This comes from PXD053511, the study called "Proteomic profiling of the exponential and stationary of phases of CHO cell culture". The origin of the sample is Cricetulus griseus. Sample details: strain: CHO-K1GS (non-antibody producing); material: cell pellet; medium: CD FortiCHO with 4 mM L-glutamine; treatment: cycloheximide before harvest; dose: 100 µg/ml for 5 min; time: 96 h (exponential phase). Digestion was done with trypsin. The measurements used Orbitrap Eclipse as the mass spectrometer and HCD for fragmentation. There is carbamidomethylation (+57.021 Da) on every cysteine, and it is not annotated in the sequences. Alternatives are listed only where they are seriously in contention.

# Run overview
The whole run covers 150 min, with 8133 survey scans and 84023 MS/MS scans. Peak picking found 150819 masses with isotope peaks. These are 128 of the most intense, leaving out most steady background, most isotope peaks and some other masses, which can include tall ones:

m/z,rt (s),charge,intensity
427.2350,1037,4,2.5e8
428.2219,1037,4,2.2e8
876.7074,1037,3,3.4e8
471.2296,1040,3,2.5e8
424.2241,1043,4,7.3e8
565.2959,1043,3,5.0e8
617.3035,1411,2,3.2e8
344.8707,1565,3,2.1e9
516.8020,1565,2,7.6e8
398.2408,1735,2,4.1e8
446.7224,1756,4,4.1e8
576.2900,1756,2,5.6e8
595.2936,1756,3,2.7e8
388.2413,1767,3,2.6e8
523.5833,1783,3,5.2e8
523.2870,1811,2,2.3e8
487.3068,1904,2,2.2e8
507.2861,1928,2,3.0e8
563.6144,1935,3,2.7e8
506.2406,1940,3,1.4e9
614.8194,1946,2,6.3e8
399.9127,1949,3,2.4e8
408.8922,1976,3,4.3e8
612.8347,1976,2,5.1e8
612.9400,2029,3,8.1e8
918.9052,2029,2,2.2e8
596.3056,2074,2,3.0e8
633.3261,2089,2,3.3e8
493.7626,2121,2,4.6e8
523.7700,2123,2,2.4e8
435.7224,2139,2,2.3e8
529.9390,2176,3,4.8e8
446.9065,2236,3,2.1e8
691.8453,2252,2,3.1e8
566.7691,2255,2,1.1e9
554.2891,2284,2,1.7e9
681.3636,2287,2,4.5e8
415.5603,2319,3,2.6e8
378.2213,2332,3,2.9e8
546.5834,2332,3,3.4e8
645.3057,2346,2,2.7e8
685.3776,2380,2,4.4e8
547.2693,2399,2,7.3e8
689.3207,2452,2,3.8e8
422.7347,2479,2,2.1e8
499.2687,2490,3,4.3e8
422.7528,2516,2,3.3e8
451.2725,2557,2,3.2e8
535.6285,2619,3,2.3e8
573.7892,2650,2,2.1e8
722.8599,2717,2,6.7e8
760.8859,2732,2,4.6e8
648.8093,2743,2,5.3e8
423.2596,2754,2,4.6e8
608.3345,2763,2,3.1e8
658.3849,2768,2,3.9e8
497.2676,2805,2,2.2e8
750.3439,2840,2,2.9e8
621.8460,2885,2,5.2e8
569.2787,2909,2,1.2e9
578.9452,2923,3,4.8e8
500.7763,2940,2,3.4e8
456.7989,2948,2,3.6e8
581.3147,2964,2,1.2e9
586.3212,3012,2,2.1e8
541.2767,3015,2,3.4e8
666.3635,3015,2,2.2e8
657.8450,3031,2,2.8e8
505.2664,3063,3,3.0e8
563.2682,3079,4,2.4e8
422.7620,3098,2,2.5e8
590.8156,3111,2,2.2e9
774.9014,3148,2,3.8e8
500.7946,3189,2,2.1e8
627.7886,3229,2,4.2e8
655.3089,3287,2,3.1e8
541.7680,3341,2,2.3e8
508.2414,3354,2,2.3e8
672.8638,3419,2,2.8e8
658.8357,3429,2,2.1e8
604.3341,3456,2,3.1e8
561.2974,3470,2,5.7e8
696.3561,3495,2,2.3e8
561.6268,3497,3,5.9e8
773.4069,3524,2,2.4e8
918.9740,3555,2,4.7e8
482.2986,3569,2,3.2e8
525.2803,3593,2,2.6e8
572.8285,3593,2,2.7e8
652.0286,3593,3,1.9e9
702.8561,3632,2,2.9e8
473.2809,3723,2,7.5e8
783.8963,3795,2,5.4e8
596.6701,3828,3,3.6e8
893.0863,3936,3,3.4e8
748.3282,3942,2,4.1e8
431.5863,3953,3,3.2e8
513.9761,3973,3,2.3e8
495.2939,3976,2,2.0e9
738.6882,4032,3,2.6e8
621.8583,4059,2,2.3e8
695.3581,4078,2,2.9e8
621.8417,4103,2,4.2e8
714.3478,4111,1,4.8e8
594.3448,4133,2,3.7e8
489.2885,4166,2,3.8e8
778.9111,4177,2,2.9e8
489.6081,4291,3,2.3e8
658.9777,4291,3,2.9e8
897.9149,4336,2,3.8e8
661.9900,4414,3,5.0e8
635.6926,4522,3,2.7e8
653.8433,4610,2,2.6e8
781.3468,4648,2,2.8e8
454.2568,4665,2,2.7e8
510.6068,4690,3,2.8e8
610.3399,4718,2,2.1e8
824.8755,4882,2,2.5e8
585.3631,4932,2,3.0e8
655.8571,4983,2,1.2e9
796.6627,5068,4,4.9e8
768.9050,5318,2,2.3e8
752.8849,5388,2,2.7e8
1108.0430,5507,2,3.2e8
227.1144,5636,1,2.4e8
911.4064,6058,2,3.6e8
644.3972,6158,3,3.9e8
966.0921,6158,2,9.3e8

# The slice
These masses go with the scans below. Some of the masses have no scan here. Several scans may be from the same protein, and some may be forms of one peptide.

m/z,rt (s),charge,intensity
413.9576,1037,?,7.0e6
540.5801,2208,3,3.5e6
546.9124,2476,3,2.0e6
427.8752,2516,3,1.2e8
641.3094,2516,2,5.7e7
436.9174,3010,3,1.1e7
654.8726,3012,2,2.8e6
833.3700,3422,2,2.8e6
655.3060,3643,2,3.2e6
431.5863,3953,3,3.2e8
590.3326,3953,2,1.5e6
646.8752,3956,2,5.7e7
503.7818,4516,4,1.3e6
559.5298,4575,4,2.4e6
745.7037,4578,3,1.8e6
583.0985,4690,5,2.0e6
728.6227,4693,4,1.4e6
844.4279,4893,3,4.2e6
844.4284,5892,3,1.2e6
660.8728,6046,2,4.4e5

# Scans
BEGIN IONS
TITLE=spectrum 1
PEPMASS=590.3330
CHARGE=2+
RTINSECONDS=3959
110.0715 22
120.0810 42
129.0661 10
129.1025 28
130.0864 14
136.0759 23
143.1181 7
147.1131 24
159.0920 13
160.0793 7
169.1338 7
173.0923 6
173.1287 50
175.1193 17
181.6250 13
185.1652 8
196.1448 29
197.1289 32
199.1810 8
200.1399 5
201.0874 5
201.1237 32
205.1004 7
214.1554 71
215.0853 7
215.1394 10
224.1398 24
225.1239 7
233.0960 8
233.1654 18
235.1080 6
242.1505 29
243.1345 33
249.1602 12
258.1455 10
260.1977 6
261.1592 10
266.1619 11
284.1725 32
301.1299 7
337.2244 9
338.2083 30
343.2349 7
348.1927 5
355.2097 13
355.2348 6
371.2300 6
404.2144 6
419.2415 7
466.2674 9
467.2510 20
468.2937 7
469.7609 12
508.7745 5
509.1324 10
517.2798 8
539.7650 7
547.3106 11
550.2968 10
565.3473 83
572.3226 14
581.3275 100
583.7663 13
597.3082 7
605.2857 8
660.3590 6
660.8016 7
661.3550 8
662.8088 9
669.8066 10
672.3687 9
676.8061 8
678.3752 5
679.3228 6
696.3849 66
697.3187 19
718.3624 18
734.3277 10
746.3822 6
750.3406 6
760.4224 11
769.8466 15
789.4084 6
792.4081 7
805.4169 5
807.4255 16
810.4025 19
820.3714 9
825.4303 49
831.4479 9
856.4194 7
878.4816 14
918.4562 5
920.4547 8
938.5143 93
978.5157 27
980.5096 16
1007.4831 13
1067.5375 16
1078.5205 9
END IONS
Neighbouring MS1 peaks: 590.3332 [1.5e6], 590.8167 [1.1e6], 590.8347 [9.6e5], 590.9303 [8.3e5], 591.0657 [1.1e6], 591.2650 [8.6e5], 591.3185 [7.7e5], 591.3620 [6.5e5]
Peak labels:
- 147.1131: y(1)
- 284.1725: y(2)
- 355.2097: y(3)
- 468.2937: y(4)
- 565.3473: y(5)
- 696.3849: y(6)
- 825.4303: y(7)
- 938.5143: y(8)
- 469.7609: y(8)^2
- 242.1505: b(2)
- 355.2348: b(3)
- 517.2798: b(9)^2
- 129.1025: y(1)-18
- 130.0864: y(1)-17
- 266.1619: y(2)-18
- 807.4255: y(7)-18
- 404.2144: y(7)-18^2
- 224.1398: b(2)-18
- 225.1239: b(2)-17
- 337.2244: b(3)-18
- 338.2083: b(3)-17
- 466.2674: b(4)-18
- 467.2510: b(4)-17
- 597.3082: b(5)-18
- 878.4816: b(8)-18
- 214.1554: a(2)
- 581.3275: p-18^2
- 215.1394: internal LE-28
- 243.1345: internal LE
- 419.2415: internal PLAH
- 110.0715: immonium H
Sequence: QILEMPLAHK (prob. 99%)

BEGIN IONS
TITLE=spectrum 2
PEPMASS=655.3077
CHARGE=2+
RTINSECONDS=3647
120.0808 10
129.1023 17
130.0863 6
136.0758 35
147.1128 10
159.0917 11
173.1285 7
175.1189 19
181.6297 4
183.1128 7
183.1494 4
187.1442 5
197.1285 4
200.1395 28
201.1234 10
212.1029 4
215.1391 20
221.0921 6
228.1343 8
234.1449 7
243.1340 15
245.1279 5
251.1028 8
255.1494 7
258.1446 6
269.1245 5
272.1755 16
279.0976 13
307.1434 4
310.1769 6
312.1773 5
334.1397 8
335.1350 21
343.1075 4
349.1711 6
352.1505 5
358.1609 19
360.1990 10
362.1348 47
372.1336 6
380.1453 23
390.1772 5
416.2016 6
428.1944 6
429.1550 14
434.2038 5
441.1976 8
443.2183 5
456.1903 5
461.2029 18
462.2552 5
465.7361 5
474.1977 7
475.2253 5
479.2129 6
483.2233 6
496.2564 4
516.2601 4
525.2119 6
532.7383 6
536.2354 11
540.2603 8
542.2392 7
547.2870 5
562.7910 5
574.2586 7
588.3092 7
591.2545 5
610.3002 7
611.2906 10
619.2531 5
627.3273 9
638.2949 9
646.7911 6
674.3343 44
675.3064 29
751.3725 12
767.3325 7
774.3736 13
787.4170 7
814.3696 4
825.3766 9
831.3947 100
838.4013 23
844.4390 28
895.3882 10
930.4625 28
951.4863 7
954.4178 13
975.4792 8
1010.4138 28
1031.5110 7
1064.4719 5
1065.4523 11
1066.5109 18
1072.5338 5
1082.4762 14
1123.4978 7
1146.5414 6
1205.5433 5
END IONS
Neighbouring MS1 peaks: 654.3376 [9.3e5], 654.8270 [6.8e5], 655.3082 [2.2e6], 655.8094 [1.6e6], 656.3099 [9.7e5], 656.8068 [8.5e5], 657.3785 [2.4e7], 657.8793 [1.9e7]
Peak labels:
- 175.1189: y(1)
- 312.1773: y(2)
- 443.2183: y(3)
- 574.2586: y(4)
- 675.3064: y(5)
- 774.3736: y(6)
- 831.3947: y(7)
- 416.2016: y(7)^2
- 930.4625: y(8)
- 465.7361: y(8)^2
- 1031.5110: y(9)
- 516.2601: y(9)^2
- 279.0976: b(2)
- 380.1453: b(3)
- 479.2129: b(4)
- 536.2354: b(5)
- 814.3696: y(7)-17
- 362.1348: b(3)-18
- 461.2029: b(4)-18
- 251.1028: a(2)
- 352.1505: a(3)
- 646.7911: p-17^2
- 258.1446: internal TVG
- 136.0758: immonium Y
Sequence: [Formyl]-SYTVGVTMMHR (prob. 50%) or S[Formyl]YTVGVTMMHR (prob. 40%)

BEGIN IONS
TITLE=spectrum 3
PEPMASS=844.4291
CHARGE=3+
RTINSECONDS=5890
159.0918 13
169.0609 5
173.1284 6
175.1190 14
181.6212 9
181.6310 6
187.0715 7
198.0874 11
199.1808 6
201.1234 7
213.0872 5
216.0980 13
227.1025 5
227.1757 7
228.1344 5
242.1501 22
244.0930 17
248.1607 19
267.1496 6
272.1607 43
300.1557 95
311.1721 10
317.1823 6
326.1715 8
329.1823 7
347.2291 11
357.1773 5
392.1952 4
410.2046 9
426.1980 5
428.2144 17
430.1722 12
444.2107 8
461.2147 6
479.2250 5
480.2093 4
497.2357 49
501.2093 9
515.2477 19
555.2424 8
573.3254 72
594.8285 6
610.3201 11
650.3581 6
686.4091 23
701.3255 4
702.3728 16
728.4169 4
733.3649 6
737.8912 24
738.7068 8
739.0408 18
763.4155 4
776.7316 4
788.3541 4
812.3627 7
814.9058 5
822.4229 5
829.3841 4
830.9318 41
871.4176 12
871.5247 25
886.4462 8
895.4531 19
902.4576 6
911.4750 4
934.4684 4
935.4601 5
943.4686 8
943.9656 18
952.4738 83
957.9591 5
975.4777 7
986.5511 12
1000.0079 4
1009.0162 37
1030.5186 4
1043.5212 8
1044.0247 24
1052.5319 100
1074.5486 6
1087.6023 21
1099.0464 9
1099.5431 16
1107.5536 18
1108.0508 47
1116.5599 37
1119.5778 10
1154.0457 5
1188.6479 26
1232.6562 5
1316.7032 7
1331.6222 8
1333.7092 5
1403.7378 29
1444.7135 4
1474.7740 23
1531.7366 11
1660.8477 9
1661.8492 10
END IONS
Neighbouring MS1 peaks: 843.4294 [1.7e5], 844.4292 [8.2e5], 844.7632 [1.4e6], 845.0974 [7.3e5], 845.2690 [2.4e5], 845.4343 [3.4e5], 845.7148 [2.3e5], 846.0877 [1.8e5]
Peak labels:
- 248.1607: y(2)
- 347.2291: y(3)
- 573.3254: y(5)
- 686.4091: y(6)
- 871.5247: y(8)
- 986.5511: y(9)
- 1087.6023: y(10)
- 1188.6479: y(11)
- 594.8285: y(11)^2
- 1316.7032: y(12)
- 1403.7378: y(13)
- 702.3728: y(13)^2
- 1474.7740: y(14)
- 737.8912: y(14)^2
- 1660.8477: y(15)
- 830.9318: y(15)^2
- 895.4531: y(16)^2
- 952.4738: y(17)^2
- 1009.0162: y(18)^2
- 1052.5319: y(19)^2
- 1116.5599: y(20)^2
- 187.0715: b(2)
- 300.1557: b(3)
- 428.2144: b(4)
- 515.2477: b(5)
- 871.4176: b(8)
- 822.4229: y(15)-17^2
- 886.4462: y(16)-18^2
- 943.4686: y(17)-18^2
- 943.9656: y(17)-17^2
- 1000.0079: y(18)-18^2
- 1043.5212: y(19)-18^2
- 1044.0247: y(19)-17^2
- 1107.5536: y(20)-18^2
- 1108.0508: y(20)-17^2
- 169.0609: b(2)-18
- 410.2046: b(4)-18
- 497.2357: b(5)-18
- 610.3201: b(6)-18
- 272.1607: a(3)
- 173.1284: internal SI-28
- 198.0874: internal QS-18
- 201.1234: internal SI
- 216.0980: internal QS
- 227.1025: internal PE
- 228.1344: internal IN
- 242.1501: internal LQ
- 244.0930: internal NE
- 311.1721: internal LQS-18
- 326.1715: internal PEV
- 329.1823: internal LQS
- 357.1773: internal INE
- 430.1722: internal NEW
- 444.2107: internal SINE
- 501.2093: internal NEWA
- 159.0918: immonium W
- 1661.8492: y(15) iso1
Sequence: S[Formyl]ALQSINEWASQTTDGKLPEVTK (prob. 45%) or [Formyl]-SALQSINEWASQTTDGKLPEVTK (prob. 40%)

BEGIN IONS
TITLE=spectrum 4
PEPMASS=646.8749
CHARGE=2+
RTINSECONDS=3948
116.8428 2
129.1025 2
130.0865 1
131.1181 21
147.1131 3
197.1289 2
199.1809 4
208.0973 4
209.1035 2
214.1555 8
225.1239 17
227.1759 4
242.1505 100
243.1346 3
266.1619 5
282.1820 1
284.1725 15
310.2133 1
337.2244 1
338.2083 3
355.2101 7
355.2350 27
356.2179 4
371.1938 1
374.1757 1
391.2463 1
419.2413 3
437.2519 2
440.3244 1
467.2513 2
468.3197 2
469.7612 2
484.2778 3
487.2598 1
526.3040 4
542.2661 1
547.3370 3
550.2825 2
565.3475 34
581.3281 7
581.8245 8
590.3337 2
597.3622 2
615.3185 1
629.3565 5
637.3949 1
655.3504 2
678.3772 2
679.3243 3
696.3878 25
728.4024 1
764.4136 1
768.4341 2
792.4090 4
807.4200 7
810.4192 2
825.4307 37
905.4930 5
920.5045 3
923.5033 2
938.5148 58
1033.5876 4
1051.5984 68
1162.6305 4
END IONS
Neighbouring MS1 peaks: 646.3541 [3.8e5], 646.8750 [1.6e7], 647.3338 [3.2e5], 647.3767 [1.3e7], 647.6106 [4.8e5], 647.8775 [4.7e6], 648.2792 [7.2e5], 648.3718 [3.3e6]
Against scan 1, this peptide measures about 113.08 Da heavier. Recurring here: scan 1's y(1), y(2), y(3), y(5), y(6), y(7), y(8) and y(8)^2. Shifted by that mass: scan 1's b(2) to 355.2350 (b(3) here), b(3) to 468.3197 (b(4) here).
Peak labels:
- 147.1131: y(1)
- 284.1725: y(2)
- 355.2101: y(3)
- 565.3475: y(5)
- 696.3878: y(6)
- 825.4307: y(7)
- 938.5148: y(8)
- 469.7612: y(8)^2
- 1051.5984: y(9)
- 526.3040: y(9)^2
- 590.3337: y(10)^2
- 242.1505: b(2)
- 355.2350: b(3)
- 468.3197: b(4)
- 597.3622: b(5)
- 728.4024: b(6)
- 129.1025: y(1)-18
- 130.0865: y(1)-17
- 266.1619: y(2)-18
- 807.4200: y(7)-18
- 920.5045: y(8)-18
- 1033.5876: y(9)-18
- 1162.6305: y(10)-17
- 581.3281: y(10)-18^2
- 581.8245: y(10)-17^2
- 225.1239: b(2)-17
- 337.2244: b(3)-18
- 338.2083: b(3)-17
- 214.1555: a(2)
- 440.3244: a(4)
- 199.1809: internal IL-28
- 209.1035: internal AH
- 227.1759: internal IL
- 243.1346: internal LE
- 282.1820: internal PLA
- 356.2179: internal ILE
- 374.1757: internal LEM
- 419.2413: internal PLAH
- 484.2778: internal QILE
- 487.2598: internal ILEM
Sequence: LQILEMPLAHK (prob. 99%)

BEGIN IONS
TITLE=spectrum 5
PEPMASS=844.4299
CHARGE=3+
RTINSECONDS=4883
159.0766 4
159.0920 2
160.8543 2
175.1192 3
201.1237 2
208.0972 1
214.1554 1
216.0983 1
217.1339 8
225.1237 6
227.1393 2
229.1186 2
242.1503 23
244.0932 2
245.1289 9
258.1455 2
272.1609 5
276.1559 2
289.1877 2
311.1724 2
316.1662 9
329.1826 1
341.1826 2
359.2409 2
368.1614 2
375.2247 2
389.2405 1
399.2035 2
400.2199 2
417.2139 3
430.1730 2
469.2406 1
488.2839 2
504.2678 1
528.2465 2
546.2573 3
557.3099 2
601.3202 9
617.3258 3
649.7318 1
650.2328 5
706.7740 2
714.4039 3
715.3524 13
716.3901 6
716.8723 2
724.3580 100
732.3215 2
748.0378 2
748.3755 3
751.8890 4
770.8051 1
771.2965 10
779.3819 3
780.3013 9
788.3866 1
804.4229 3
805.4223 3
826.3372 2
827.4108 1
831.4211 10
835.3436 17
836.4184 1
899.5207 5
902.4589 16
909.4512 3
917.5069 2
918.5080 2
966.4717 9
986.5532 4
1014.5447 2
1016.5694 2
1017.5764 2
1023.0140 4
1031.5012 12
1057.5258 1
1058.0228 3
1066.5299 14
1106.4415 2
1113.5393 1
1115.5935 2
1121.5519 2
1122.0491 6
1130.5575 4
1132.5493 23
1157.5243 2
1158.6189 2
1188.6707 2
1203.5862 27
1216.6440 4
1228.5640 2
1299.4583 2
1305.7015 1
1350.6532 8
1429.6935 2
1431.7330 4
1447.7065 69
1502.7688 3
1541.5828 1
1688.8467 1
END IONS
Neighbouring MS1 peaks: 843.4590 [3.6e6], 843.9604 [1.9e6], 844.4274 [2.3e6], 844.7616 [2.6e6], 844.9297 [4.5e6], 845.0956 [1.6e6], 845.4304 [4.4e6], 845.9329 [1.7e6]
Peak labels:
- 276.1559: y(2)
- 375.2247: y(3)
- 504.2678: y(4)
- 601.3202: y(5)
- 714.4039: y(6)
- 899.5207: y(8)
- 1014.5447: y(9)
- 1115.5935: y(10)
- 1216.6440: y(11)
- 1431.7330: y(13)
- 1502.7688: y(14)
- 751.8890: y(14)^2
- 1688.8467: y(15)
- 966.4717: y(17)^2
- 1023.0140: y(18)^2
- 1066.5299: y(19)^2
- 1130.5575: y(20)^2
- 159.0766: b(2)
- 272.1609: b(3)
- 400.2199: b(4)
- 258.1455: y(2)-18
- 836.4184: y(15)-17^2
- 1057.5258: y(19)-18^2
- 1058.0228: y(19)-17^2
- 1121.5519: y(20)-18^2
- 1122.0491: y(20)-17^2
- 469.2406: b(5)-18
- 159.0920: immonium W
Sequence: SALQSINEWASQTTDGKLPEVT[Formyl]K (prob. 90%)

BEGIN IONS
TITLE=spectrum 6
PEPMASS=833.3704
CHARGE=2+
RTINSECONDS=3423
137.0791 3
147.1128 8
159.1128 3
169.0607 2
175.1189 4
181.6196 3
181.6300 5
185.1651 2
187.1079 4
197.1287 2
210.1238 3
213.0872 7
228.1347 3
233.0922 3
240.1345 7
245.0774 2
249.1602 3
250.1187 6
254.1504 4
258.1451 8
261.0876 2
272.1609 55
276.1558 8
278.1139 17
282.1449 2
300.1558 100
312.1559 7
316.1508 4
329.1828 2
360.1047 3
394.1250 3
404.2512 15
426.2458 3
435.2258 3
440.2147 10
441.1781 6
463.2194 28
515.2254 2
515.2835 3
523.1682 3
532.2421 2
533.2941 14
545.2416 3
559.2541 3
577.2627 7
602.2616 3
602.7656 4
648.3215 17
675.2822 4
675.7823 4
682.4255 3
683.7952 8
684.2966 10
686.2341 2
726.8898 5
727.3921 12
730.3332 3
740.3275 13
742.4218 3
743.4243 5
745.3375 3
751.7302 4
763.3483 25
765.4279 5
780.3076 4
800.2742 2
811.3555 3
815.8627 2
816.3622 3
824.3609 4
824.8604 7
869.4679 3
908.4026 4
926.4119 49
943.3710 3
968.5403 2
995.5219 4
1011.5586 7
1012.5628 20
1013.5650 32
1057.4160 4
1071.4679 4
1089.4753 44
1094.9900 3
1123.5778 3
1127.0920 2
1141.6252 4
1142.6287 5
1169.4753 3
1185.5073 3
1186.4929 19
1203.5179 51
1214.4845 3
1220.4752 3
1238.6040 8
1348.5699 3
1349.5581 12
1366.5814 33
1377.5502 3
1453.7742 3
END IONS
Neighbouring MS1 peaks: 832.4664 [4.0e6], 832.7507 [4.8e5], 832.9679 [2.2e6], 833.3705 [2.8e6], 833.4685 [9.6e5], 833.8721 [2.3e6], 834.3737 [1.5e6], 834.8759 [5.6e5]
Peak labels:
- 147.1128: y(1)
- 276.1558: y(2)
- 404.2512: y(3)
- 533.2941: y(4)
- 648.3215: y(5)
- 763.3483: y(6)
- 926.4119: y(7)
- 1089.4753: y(8)
- 545.2416: y(8)^2
- 1203.5179: y(9)
- 602.2616: y(9)^2
- 1366.5814: y(10)
- 683.7952: y(10)^2
- 300.1558: b(3)
- 463.2194: b(4)
- 577.2627: b(5)
- 740.3275: b(6)
- 258.1451: y(2)-18
- 515.2835: y(4)-18
- 745.3375: y(6)-18
- 908.4026: y(7)-18
- 1071.4679: y(8)-18
- 1185.5073: y(9)-18
- 1186.4929: y(9)-17
- 1348.5699: y(10)-18
- 1349.5581: y(10)-17
- 675.2822: y(10)-17^2
- 169.0607: b(2)-18
- 282.1449: b(3)-18
- 559.2541: b(5)-18
- 272.1609: a(3)
- 435.2258: a(4)
- 824.3609: p-18^2
- 824.8604: p-17^2
- 245.0774: internal DE
- 250.1187: internal YN-28
- 278.1139: internal YN
- 360.1047: internal DDE
- 394.1250: internal YDD
- 441.1781: internal YNY
- 523.1682: internal YDDE
- 602.7656: y(9)^2 iso1
- 675.7823: y(10)-17^2 iso1
- 684.2966: y(10)^2 iso1
Sequence: [Formyl]-TGLYNYYDDEKEK (prob. 85%)

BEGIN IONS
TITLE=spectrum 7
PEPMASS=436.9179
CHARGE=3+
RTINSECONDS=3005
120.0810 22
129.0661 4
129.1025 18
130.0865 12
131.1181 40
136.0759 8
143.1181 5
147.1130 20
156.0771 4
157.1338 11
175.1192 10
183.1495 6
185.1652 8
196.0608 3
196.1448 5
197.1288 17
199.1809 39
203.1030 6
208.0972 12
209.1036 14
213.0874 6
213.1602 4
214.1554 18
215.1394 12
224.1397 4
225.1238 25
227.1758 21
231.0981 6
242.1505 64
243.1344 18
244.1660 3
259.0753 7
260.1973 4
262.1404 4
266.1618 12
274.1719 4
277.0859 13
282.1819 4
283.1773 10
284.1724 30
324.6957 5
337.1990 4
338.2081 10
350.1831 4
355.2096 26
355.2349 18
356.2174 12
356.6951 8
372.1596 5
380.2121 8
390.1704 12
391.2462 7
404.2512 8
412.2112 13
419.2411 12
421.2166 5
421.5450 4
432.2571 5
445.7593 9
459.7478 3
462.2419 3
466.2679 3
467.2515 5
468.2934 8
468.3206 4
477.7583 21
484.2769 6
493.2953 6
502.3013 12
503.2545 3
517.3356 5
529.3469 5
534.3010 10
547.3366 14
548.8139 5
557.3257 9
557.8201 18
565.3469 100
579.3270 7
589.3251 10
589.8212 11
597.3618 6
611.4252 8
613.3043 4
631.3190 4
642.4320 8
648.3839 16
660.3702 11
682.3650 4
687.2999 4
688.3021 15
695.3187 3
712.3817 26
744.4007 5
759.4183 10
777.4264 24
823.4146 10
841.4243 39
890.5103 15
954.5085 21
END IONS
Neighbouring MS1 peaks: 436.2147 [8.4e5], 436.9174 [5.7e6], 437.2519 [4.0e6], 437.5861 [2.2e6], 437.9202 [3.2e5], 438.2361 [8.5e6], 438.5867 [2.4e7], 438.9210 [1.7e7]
Against scan 4, the neutral mass is about 16.00 Da heavier. The peaks in common include scan 4's b(2), b(3), b(4), b(5), y(1), y(2), y(3) and y(5). Moved by the same mass, divided by the ion's charge: scan 4's b(6) to 744.4007, y(6) to 712.3817, y(7) to 841.4243, y(8) to 954.5085, y(8)^2 to 477.7583.
Peak labels:
- 147.1130: y(1)
- 284.1724: y(2)
- 355.2096: y(3)
- 468.2934: y(4)
- 565.3469: y(5)
- 283.1773: y(5)^2
- 712.3817: y(6)
- 356.6951: y(6)^2
- 841.4243: y(7)
- 421.2166: y(7)^2
- 954.5085: y(8)
- 477.7583: y(8)^2
- 534.3010: y(9)^2
- 242.1505: b(2)
- 355.2349: b(3)
- 468.3206: b(4)
- 597.3618: b(5)
- 744.4007: b(6)
- 129.1025: y(1)-18
- 130.0865: y(1)-17
- 266.1618: y(2)-18
- 337.1990: y(3)-18
- 648.3839: y(6)-64
- 324.6957: y(6)-64^2
- 777.4264: y(7)-64
- 823.4146: y(7)-18
- 412.2112: y(7)-18^2
- 890.5103: y(8)-64
- 445.7593: y(8)-64^2
- 502.3013: y(9)-64^2
- 589.3251: y(10)-18^2
- 589.8212: y(10)-17^2
- 224.1397: b(2)-18
- 225.1238: b(2)-17
- 338.2081: b(3)-17
- 214.1554: a(2)
- 199.1809: internal IL-28
- 209.1036: internal AH
- 215.1394: internal LE-28
- 227.1758: internal IL
- 243.1344: internal LE
- 259.0753: internal EM[Oxidation]-18
- 277.0859: internal EM[Oxidation]
- 282.1819: internal PLA
- 356.2174: internal ILE
- 372.1596: internal LEM[Oxidation]-18
- 390.1704: internal LEM[Oxidation]
- 419.2411: internal PLAH
- 484.2769: internal QILE
- 503.2545: internal ILEM[Oxidation]
Sequence: LQILEM[Oxidation]PLAHK (prob. 99%)

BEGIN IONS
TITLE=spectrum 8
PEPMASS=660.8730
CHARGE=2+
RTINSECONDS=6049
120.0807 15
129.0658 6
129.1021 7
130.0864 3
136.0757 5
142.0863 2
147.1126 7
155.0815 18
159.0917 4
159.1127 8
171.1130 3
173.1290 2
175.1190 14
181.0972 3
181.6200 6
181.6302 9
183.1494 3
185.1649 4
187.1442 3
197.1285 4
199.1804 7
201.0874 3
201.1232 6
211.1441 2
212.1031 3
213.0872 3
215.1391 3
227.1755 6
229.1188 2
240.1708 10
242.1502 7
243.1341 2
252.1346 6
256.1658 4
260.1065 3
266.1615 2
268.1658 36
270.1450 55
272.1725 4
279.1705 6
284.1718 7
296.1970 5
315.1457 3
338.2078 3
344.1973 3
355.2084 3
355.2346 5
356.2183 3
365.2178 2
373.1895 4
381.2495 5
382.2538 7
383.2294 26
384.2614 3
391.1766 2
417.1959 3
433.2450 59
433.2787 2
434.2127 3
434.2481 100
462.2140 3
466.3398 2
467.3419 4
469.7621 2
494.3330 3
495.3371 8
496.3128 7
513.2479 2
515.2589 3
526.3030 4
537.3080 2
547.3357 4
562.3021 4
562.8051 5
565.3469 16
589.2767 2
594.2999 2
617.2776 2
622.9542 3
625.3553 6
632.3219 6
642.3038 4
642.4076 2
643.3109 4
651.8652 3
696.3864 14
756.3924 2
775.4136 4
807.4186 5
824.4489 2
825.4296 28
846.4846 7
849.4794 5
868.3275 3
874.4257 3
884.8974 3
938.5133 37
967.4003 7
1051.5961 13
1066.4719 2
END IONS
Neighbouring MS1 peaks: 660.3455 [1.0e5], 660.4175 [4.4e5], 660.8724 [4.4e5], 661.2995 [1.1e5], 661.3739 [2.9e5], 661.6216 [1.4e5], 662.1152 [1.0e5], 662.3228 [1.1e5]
Against scan 4, the neutral mass is about 28.00 Da heavier. The peaks in common include scan 4's y(3), y(5), y(6), y(7), y(8), y(8)^2, y(9) and y(9)^2. Moved by the same mass: that scan's b(2) to 270.1450, b(3) to 383.2294, b(4) to 496.3128, b(5) to 625.3553, b(6) to 756.3924.
Peak labels:
- 147.1126: y(1)
- 284.1718: y(2)
- 355.2084: y(3)
- 565.3469: y(5)
- 696.3864: y(6)
- 825.4296: y(7)
- 938.5133: y(8)
- 469.7621: y(8)^2
- 1051.5961: y(9)
- 526.3030: y(9)^2
- 142.0863: b(1)
- 270.1450: b(2)
- 383.2294: b(3)
- 496.3128: b(4)
- 625.3553: b(5)
- 756.3924: b(6)
- 129.1021: y(1)-18
- 130.0864: y(1)-17
- 266.1615: y(2)-18
- 807.4186: y(7)-18
- 252.1346: b(2)-18
- 365.2178: b(3)-18
- 242.1502: a(2)
- 355.2346: a(3)
- 651.8652: p-18^2
- 338.2078: internal ILE-18
- 356.2183: internal ILE
Sequence: [Formyl]-LQILEMPLAHK (prob. 85%)

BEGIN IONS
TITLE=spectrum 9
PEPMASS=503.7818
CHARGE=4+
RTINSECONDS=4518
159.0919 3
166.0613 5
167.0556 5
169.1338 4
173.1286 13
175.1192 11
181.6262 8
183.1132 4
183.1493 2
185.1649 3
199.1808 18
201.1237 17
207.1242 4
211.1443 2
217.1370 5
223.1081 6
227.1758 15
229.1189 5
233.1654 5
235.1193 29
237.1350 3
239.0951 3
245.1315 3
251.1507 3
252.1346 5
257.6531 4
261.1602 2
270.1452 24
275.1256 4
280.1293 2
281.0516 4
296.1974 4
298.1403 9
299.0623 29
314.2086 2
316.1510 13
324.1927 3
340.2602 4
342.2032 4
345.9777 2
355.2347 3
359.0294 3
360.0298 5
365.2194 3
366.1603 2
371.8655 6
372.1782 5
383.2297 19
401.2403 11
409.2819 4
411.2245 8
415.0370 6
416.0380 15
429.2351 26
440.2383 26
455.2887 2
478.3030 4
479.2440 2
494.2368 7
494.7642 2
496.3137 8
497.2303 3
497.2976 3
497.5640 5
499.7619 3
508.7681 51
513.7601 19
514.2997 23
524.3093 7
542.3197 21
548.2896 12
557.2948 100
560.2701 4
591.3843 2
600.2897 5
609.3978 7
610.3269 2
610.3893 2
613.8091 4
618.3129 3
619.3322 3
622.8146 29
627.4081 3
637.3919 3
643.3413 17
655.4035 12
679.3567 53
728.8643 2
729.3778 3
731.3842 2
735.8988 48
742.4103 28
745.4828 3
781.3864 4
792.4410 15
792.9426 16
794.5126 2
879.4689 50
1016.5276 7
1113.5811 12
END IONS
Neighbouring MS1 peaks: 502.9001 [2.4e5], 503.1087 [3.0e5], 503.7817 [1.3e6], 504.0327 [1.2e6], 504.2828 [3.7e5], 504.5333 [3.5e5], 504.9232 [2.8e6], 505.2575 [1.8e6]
Peak labels:
- 175.1192: y(1)
- 514.2997: y(4)
- 257.6531: y(4)^2
- 643.3413: y(5)
- 742.4103: y(6)
- 879.4689: y(7)
- 440.2383: y(7)^2
- 1016.5276: y(8)
- 508.7681: y(8)^2
- 1113.5811: y(9)
- 557.2948: y(9)^2
- 371.8655: y(9)^3
- 622.8146: y(10)^2
- 679.3567: y(11)^2
- 735.8988: y(12)^2
- 792.4410: y(13)^2
- 201.1237: b(2)
- 316.1510: b(3)
- 429.2351: b(4)
- 542.3197: b(5)
- 655.4035: b(6)
- 499.7619: y(8)-18^2
- 548.2896: y(9)-18^2
- 613.8091: y(10)-18^2
- 183.1132: b(2)-18
- 298.1403: b(3)-18
- 411.2245: b(4)-18
- 524.3093: b(5)-18
- 637.3919: b(6)-18
- 173.1286: a(2)
- 401.2403: a(4)
- 627.4081: a(6)
- 183.1493: internal PL-28
- 199.1808: internal LI-28
- 207.1242: internal PH-28
- 211.1443: internal PL
- 217.1370: internal LM-28
- 227.1758: internal LI
- 229.1189: internal S[Formyl]L
- 235.1193: internal PH
- 237.1350: internal HV
- 245.1315: internal LM
- 275.1256: internal HH
- 324.1927: internal S[Formyl]LI-18
- 340.2602: internal LII
- 342.2032: internal S[Formyl]LI
- 366.1603: internal MPH
- 372.1782: internal PHH
- 455.2887: internal S[Formyl]LII
- 479.2440: internal LMPH
- 600.2897: internal PHHVE
- 792.9426: y(13)^2 iso1
Sequence: LSS[Formyl]LIILMPHHVEPLER (prob. 70%) or LS[Formyl]SLIILMPHHVEPLER (prob. 20%)

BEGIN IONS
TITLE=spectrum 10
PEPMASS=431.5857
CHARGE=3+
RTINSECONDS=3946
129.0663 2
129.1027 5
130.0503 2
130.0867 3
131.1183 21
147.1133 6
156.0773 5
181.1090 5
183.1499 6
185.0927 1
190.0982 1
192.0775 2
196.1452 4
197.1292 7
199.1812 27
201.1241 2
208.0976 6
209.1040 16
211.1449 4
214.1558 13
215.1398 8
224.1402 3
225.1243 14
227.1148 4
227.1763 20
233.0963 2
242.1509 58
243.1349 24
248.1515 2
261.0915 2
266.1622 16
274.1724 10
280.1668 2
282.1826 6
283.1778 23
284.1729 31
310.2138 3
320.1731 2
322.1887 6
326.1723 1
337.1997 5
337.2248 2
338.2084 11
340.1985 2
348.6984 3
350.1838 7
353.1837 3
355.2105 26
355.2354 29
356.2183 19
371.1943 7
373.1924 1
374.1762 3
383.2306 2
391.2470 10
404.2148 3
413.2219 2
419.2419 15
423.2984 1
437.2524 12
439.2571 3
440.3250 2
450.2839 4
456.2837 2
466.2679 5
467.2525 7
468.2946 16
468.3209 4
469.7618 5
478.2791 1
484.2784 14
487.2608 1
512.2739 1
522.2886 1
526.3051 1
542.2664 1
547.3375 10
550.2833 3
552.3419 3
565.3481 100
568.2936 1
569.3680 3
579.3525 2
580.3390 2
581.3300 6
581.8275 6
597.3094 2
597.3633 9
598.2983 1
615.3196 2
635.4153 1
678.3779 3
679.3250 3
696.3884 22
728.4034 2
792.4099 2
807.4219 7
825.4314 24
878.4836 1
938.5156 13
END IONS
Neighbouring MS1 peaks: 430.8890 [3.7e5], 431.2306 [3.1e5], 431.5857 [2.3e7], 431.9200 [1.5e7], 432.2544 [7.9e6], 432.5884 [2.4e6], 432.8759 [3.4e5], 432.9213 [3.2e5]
The same neutral mass as scan 4, in a different charge state and at about the same time. Recurring here: scan 4's y(2), y(3), y(5), y(6), y(7), y(8), y(8)^2 and y(9)^2.
Peak labels:
- 147.1133: y(1)
- 284.1729: y(2)
- 355.2105: y(3)
- 468.2946: y(4)
- 565.3481: y(5)
- 283.1778: y(5)^2
- 696.3884: y(6)
- 348.6984: y(6)^2
- 825.4314: y(7)
- 413.2219: y(7)^2
- 938.5156: y(8)
- 469.7618: y(8)^2
- 526.3051: y(9)^2
- 242.1509: b(2)
- 355.2354: b(3)
- 468.3209: b(4)
- 597.3633: b(5)
- 728.4034: b(6)
- 129.1027: y(1)-18
- 130.0867: y(1)-17
- 266.1622: y(2)-18
- 337.1997: y(3)-18
- 450.2839: y(4)-18
- 807.4219: y(7)-18
- 404.2148: y(7)-18^2
- 581.3300: y(10)-18^2
- 224.1402: b(2)-18
- 225.1243: b(2)-17
- 337.2248: b(3)-18
- 338.2084: b(3)-17
- 579.3525: b(5)-18
- 580.3390: b(5)-17
- 214.1558: a(2)
- 440.3250: a(4)
- 569.3680: a(5)
- 181.1090: internal AH-28
- 183.1499: internal PL-28
- 199.1812: internal IL-28
- 209.1040: internal AH
- 211.1449: internal PL
- 215.1398: internal LE-28
- 227.1763: internal IL
- 233.0963: internal EM-28
- 243.1349: internal LE
- 261.0915: internal EM
- 282.1826: internal PLA
- 322.1887: internal LAH
- 356.2183: internal ILE
- 374.1762: internal LEM
- 419.2419: internal PLAH
- 484.2784: internal QILE
- 487.2608: internal ILEM
- 581.8275: y(10)-18^2 iso1
Sequence: LQILEMPLAHK (prob. 99%)

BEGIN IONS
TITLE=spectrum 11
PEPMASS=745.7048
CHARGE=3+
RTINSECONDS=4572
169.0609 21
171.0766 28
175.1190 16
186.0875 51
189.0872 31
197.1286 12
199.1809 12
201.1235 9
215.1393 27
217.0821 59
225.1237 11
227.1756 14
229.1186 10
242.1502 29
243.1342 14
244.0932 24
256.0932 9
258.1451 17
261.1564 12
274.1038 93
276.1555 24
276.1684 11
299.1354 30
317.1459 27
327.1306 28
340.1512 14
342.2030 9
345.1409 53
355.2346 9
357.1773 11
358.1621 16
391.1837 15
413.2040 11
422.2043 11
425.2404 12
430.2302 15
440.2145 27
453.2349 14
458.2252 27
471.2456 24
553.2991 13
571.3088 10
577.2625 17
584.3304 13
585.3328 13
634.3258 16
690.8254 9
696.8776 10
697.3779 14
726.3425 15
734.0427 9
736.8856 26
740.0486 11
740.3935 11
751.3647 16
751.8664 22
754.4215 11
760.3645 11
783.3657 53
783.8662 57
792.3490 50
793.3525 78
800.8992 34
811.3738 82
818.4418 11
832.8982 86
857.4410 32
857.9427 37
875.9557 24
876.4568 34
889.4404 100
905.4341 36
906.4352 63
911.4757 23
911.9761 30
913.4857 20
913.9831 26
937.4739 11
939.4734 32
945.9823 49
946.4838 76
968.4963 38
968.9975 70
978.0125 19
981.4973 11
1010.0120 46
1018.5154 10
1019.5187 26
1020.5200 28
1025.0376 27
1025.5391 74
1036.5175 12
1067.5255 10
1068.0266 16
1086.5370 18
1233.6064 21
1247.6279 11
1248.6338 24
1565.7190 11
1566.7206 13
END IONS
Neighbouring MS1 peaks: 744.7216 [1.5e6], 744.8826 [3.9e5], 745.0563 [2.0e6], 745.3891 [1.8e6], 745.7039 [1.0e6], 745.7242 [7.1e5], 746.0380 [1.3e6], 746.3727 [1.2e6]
Peak labels:
- 276.1555: y(2)
- 391.1837: y(3)
- 577.2625: y(4)
- 811.3738: y(6)
- 939.4734: y(7)
- 1086.5370: y(8)
- 1233.6064: y(9)
- 690.8254: y(10)^2
- 726.3425: y(11)^2
- 1565.7190: y(12)
- 783.3657: y(12)^2
- 832.8982: y(13)^2
- 889.4404: y(14)^2
- 945.9823: y(15)^2
- 981.4973: y(16)^2
- 1010.0120: y(17)^2
- 1067.5255: y(18)^2
- 217.0821: b(2)
- 274.1038: b(3)
- 345.1409: b(4)
- 458.2252: b(5)
- 571.3088: b(6)
- 258.1451: y(2)-18
- 751.3647: y(12)-64^2
- 800.8992: y(13)-64^2
- 857.4410: y(14)-64^2
- 913.9831: y(15)-64^2
- 937.4739: y(15)-17^2
- 978.0125: y(17)-64^2
- 256.0932: b(3)-18
- 327.1306: b(4)-18
- 440.2145: b(5)-18
- 553.2991: b(6)-18
- 189.0872: a(2)
- 317.1459: a(4)
- 430.2302: a(5)
- 242.1502: internal GAL
- 244.0932: internal DGA
- 355.2346: internal GALL
- 357.1773: internal DGAL
- 751.8664: y(12)-64^2 iso1
- 783.8662: y(12)^2 iso1
- 857.9427: y(14)-64^2 iso1
- 946.4838: y(15)^2 iso1
- 1068.0266: y(18)^2 iso1
- 1566.7206: y(12) iso1
Sequence: TDGALLVNAM[Oxidation]FFKPHWDEK (prob. 99%)
Probable co-eluting peptide: EIDLLLGQTDDTR [z=2] - y(1) 175.1190, b(2) 243.1342, y(2) 276.1684, b(3) 358.1621, b(4) 471.2456, b(5) 584.3304, y(7) 792.3490, y(8) 905.4341, y(9) 1018.5154

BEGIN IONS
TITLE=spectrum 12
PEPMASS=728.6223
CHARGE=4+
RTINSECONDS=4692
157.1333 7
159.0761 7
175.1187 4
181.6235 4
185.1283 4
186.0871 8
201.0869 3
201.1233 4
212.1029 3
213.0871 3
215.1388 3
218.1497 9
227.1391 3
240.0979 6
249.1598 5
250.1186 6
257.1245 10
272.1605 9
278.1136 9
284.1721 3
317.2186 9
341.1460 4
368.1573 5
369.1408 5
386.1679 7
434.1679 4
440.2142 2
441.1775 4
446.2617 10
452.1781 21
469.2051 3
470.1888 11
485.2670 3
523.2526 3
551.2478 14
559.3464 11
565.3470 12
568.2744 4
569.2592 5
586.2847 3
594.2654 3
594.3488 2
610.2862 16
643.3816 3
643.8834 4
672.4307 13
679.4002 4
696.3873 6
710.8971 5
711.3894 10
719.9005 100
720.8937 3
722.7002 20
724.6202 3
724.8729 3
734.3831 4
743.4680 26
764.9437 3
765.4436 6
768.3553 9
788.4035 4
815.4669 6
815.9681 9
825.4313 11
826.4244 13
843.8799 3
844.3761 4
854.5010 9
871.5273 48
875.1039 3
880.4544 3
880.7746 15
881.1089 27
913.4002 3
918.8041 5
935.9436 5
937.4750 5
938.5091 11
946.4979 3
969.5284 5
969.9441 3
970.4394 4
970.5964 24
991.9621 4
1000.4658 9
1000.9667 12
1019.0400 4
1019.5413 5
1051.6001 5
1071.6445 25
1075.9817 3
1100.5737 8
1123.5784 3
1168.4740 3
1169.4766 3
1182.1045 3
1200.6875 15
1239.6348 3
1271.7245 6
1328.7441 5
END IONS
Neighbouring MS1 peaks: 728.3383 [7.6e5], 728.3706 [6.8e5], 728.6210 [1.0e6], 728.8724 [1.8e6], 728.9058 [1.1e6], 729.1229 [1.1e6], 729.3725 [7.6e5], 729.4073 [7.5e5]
Compared with scan 10, the neutral mass is about 1618.72 Da heavier. Recurring here: scan 10's y(2), y(5), y(6), y(7) and y(8).
Peak labels:
- 284.1721: y(2)
- 565.3470: y(5)
- 696.3873: y(6)
- 825.4313: y(7)
- 938.5091: y(8)
- 1051.6001: y(9)
- 1019.0400: y(17)^2
- 1100.5737: y(18)^2
- 1182.1045: y(19)^2
- 788.4035: y(19)^3
- 826.4244: y(20)^3
- 880.7746: y(21)^3
- 937.4750: y(23)^3
- 159.0761: b(2)
- 272.1605: b(3)
- 881.1089: y(21)^3 iso1
- 1019.5413: y(17)^2 iso1
Sequence: TGLYNYYDDEKEKLQILEMPLAHK (prob. 90%)
Probable co-eluting peptide: QGAETVQALLEVAK [z=2] - b(2) 186.0871, y(2) 218.1497, b(3) 257.1245, y(3) 317.2186, b(4) 386.1679, y(4) 446.2617, y(5) 559.3464, b(6) 586.2847, y(6) 672.4307, y(7) 743.4680, y(8) 871.5273, y(9) 970.5964, y(10) 1071.6445, y(11) 1200.6875, y(12) 1271.7245, y(13) 1328.7441

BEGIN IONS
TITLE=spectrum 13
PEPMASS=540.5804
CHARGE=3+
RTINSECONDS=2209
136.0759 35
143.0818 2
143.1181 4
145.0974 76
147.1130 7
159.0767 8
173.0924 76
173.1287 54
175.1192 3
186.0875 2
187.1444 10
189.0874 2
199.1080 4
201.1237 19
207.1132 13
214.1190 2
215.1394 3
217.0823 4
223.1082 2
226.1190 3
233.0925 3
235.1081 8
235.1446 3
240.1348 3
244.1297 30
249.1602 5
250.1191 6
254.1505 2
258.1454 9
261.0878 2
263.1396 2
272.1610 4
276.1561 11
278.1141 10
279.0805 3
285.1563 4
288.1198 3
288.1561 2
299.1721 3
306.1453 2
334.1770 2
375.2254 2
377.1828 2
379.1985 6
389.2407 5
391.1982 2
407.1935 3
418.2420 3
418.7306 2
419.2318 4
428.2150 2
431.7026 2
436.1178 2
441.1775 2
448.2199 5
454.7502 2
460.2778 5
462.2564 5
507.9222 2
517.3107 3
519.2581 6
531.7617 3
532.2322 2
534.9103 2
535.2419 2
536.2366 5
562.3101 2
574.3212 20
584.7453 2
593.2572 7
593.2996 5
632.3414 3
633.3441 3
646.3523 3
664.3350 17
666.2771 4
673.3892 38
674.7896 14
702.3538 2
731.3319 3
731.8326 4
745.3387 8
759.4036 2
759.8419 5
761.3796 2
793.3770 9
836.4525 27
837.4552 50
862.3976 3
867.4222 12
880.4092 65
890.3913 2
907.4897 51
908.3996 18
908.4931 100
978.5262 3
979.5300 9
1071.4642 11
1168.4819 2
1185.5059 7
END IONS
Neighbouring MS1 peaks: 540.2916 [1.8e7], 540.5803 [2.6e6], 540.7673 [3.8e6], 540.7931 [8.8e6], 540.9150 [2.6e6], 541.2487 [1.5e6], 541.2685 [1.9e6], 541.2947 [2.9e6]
Peak labels:
- 147.1130: y(1)
- 276.1561: y(2)
- 745.3387: y(6)
- 908.3996: y(7)
- 1071.4642: y(8)
- 536.2366: y(8)^2
- 1185.5059: y(9)
- 593.2572: y(9)^2
- 674.7896: y(10)^2
- 731.3319: y(11)^2
- 759.8419: y(12)^2
- 159.0767: b(2)
- 272.1610: b(3)
- 258.1454: y(2)-18
- 890.3913: y(7)-18
- 1168.4819: y(9)-17
- 584.7453: y(9)-17^2
- 666.2771: y(10)-17^2
- 254.1505: b(3)-18
- 136.0759: immonium Y
- 731.8326: y(11)^2 iso1
Sequence: TGLYNYYD[Dehydrated]DEKEK (prob. 45%) or TGLYNYYDD[Dehydrated]EKEK (prob. 45%)

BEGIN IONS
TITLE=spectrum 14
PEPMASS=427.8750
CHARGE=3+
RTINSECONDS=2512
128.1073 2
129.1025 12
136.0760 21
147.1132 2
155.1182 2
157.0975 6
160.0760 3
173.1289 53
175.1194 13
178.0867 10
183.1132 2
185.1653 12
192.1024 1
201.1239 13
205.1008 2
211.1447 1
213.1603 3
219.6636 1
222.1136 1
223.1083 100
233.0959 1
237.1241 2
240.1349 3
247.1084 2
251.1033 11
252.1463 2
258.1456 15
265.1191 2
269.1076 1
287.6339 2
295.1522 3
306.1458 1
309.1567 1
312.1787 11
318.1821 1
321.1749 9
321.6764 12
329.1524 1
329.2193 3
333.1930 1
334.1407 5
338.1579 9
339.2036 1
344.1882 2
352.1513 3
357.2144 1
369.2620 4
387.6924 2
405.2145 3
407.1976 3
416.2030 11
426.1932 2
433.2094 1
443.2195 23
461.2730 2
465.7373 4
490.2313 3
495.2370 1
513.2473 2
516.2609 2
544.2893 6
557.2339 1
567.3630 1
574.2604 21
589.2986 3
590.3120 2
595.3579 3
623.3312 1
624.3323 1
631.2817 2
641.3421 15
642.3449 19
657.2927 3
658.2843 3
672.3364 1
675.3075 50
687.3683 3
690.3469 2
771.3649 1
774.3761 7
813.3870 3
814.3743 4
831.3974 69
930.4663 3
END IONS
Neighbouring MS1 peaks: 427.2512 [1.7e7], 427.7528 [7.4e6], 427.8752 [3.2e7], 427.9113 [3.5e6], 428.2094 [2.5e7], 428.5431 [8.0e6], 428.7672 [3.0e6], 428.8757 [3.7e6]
Peak labels:
- 175.1194: y(1)
- 312.1787: y(2)
- 443.2195: y(3)
- 222.1136: y(3)^2
- 574.2604: y(4)
- 287.6339: y(4)^2
- 675.3075: y(5)
- 338.1579: y(5)^2
- 774.3761: y(6)
- 387.6924: y(6)^2
- 831.3974: y(7)
- 416.2030: y(7)^2
- 930.4663: y(8)
- 465.7373: y(8)^2
- 516.2609: y(9)^2
- 251.1033: b(2)
- 352.1513: b(3)
- 295.1522: y(2)-17
- 426.1932: y(3)-17
- 557.2339: y(4)-17
- 657.2927: y(5)-18
- 658.2843: y(5)-17
- 329.1524: y(5)-18^2
- 813.3870: y(7)-18
- 814.3743: y(7)-17
- 407.1976: y(7)-18^2
- 233.0959: b(2)-18
- 334.1407: b(3)-18
- 433.2094: b(4)-18
- 490.2313: b(5)-18
- 589.2986: b(6)-18
- 690.3469: b(7)-18
- 223.1083: a(2)
- 129.1025: internal VG-28
- 157.0975: internal VG
- 173.1289: internal TV-28
- 183.1132: internal TV-18
- 201.1239: internal TV
- 237.1241: internal YT-28
- 240.1349: internal TVG-18
- 247.1084: internal YT-18
- 258.1456: internal TVG
- 265.1191: internal YT
- 269.1076: internal MH
- 357.2144: internal TVGV
- 136.0760: immonium Y
Sequence: SYTVGVTMMHR (prob. 99%)
Probable co-eluting peptide: LRVPEPEGLGSK [z=3] - y(1) 147.1132, b(3) 369.2620, y(5) 461.2730, y(6) 590.3120, b(5) 595.3579, y(7) 687.3683

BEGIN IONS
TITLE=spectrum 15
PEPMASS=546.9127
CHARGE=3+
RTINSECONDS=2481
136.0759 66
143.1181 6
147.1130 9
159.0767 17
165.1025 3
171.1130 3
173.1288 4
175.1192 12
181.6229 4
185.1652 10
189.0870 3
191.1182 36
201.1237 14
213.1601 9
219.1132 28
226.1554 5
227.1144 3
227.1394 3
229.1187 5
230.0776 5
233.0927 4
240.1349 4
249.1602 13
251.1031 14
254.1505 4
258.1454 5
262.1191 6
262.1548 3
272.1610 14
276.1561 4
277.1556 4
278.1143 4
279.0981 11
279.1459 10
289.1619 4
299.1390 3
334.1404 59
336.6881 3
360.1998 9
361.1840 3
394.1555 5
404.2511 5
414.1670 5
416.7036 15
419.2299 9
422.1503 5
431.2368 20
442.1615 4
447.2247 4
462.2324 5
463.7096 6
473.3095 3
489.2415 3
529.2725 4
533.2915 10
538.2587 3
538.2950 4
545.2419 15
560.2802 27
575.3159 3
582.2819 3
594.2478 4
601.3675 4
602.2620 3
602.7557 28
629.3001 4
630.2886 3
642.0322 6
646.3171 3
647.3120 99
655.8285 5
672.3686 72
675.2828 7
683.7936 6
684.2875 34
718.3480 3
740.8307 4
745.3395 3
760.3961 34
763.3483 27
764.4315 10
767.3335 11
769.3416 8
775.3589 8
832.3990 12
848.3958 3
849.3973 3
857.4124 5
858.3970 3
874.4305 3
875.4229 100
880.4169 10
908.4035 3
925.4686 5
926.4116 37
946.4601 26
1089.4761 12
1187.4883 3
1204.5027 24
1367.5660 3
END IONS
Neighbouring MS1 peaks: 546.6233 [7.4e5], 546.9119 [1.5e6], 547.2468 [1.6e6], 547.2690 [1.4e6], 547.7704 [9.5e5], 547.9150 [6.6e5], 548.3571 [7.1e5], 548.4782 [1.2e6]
Against scan 6, the neutral mass is about 27.01 Da lighter. Recurring here: that scan's y(1), y(2), y(3), y(4), y(6), y(7), y(8) and y(8)^2.
Peak labels:
- 147.1130: y(1)
- 276.1561: y(2)
- 404.2511: y(3)
- 533.2915: y(4)
- 763.3483: y(6)
- 926.4116: y(7)
- 463.7096: y(7)^2
- 1089.4761: y(8)
- 545.2419: y(8)^2
- 1204.5027: y(9)
- 602.7557: y(9)^2
- 1367.5660: y(10)
- 684.2875: y(10)^2
- 740.8307: y(11)^2
- 769.3416: y(12)^2
- 159.0767: b(2)
- 272.1610: b(3)
- 258.1454: y(2)-18
- 745.3395: y(6)-18
- 908.4035: y(7)-18
- 594.2478: y(9)-17^2
- 675.2828: y(10)-18^2
- 254.1505: b(3)-18
- 442.1615: internal YN[Deamidated]Y
- 136.0759: immonium Y
Sequence: TGLYN[Deamidated]YYDDEKEK (prob. 99%)

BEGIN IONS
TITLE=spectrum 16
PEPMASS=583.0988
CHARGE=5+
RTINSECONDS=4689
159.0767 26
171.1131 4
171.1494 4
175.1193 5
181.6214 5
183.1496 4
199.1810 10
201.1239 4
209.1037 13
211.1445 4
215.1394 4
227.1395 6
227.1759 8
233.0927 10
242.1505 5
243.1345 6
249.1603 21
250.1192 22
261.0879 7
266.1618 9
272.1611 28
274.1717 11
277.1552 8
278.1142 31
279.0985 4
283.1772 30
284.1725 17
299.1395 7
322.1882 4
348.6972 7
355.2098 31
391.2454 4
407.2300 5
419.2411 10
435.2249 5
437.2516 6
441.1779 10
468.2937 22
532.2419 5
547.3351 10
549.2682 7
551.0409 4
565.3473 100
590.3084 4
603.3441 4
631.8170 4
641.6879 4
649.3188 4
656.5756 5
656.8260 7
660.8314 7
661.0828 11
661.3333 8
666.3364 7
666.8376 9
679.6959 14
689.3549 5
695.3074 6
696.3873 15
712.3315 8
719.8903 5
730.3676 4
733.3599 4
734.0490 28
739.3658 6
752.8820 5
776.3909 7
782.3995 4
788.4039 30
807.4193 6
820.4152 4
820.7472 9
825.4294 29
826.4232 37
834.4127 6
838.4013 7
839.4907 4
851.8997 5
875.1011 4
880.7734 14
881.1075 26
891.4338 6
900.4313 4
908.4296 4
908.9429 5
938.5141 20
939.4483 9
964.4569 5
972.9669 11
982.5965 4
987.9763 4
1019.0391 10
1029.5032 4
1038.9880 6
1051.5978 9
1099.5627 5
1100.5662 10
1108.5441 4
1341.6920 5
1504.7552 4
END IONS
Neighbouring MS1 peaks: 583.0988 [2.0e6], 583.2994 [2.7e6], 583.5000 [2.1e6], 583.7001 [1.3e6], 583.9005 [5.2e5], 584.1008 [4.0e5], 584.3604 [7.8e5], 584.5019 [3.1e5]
Same neutral mass as scan 12, in a different charge state and at about the same time. Recurring here: scan 12's y(7), y(8), y(9), y(17)^2, y(18)^2, y(19)^3, y(20)^3 and y(21)^3.
Peak labels:
- 284.1725: y(2)
- 355.2098: y(3)
- 468.2937: y(4)
- 565.3473: y(5)
- 283.1772: y(5)^2
- 696.3873: y(6)
- 348.6972: y(6)^2
- 825.4294: y(7)
- 938.5141: y(8)
- 1051.5978: y(9)
- 839.4907: y(14)^2
- 1019.0391: y(17)^2
- 679.6959: y(17)^3
- 1100.5662: y(18)^2
- 734.0490: y(18)^3
- 788.4039: y(19)^3
- 826.4232: y(20)^3
- 880.7734: y(21)^3
- 159.0767: b(2)
- 272.1611: b(3)
- 435.2249: b(4)
- 549.2682: b(5)
- 712.3315: b(6)
- 1108.5441: b(18)^2
- 739.3658: b(18)^3
- 266.1618: y(2)-18
- 807.4193: y(7)-18
- 532.2419: b(5)-17
- 695.3074: b(6)-17
- 407.2300: a(4)
- 171.1131: internal GL
- 183.1496: internal PL-28
- 199.1810: internal IL-28
- 209.1037: internal AH
- 211.1445: internal PL
- 215.1394: internal LE-28
- 227.1759: internal IL
- 242.1505: internal LQ
- 243.1345: internal LE
- 249.1603: internal LY-28
- 250.1192: internal YN-28
- 277.1552: internal LY
- 278.1142: internal YN
- 279.0985: internal YD
- 322.1882: internal LAH
- 419.2411: internal PLAH
- 441.1779: internal YNY
- 881.1075: y(21)^3 iso1
Sequence: TGLYNYYDDEKEKLQILEMPLAHK (prob. 99%)

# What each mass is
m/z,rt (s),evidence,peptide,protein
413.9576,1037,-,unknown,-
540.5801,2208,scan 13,TGLYNYYD[Dehydrated]DEKEK (site uncertain),Serpin H1 (G3IDD4)
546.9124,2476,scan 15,TGLYN[Deamidated]YYDDEKEK,Serpin H1 (G3IDD4)
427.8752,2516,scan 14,SYTVGVTMMHR,Serpin H1 (G3IDD4)
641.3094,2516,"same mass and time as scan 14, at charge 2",SYTVGVTMMHR,Serpin H1 (G3IDD4)
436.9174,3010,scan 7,LQILEM[Oxidation]PLAHK,Serpin H1 (G3IDD4)
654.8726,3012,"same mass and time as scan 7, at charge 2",LQILEM[Oxidation]PLAHK,Serpin H1 (G3IDD4)
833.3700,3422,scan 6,[Formyl]-TGLYNYYDDEKEK,Serpin H1 (G3IDD4)
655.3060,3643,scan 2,[Formyl]-SYTVGVTMMHR (site uncertain),Serpin H1 (G3IDD4)
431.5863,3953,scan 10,LQILEMPLAHK,Serpin H1 (G3IDD4)
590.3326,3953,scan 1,QILEMPLAHK,Serpin H1 (G3IDD4)
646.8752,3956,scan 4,LQILEMPLAHK,Serpin H1 (G3IDD4)
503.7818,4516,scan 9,LSS[Formyl]LIILMPHHVEPLER (site uncertain),Serpin H1 (G3IDD4)
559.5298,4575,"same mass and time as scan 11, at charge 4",TDGALLVNAM[Oxidation]FFKPHWDEK,Serpin H1 (G3IDD4)
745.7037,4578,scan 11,TDGALLVNAM[Oxidation]FFKPHWDEK,Serpin H1 (G3IDD4)
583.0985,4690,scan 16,TGLYNYYDDEKEKLQILEMPLAHK,Serpin H1 (G3IDD4)
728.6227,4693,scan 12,TGLYNYYDDEKEKLQILEMPLAHK,Serpin H1 (G3IDD4)
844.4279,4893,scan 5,SALQSINEWASQTTDGKLPEVT[Formyl]K,Serpin H1 (G3IDD4)
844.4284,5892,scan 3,S[Formyl]ALQSINEWASQTTDGKLPEVTK (site uncertain),Serpin H1 (G3IDD4)
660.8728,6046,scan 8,[Formyl]-LQILEMPLAHK,Serpin H1 (G3IDD4)

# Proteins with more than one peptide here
- Scans 1, 2, 3, 4, 5, 6, 7, 8, 9, 10, 11, 12, 13, 14, 15 and 16: 8 peptides of Serpin H1 (I79_021710, G3IDD4). These scans cover residues 167-189, 194-212 and 228-279 of its 417 residues.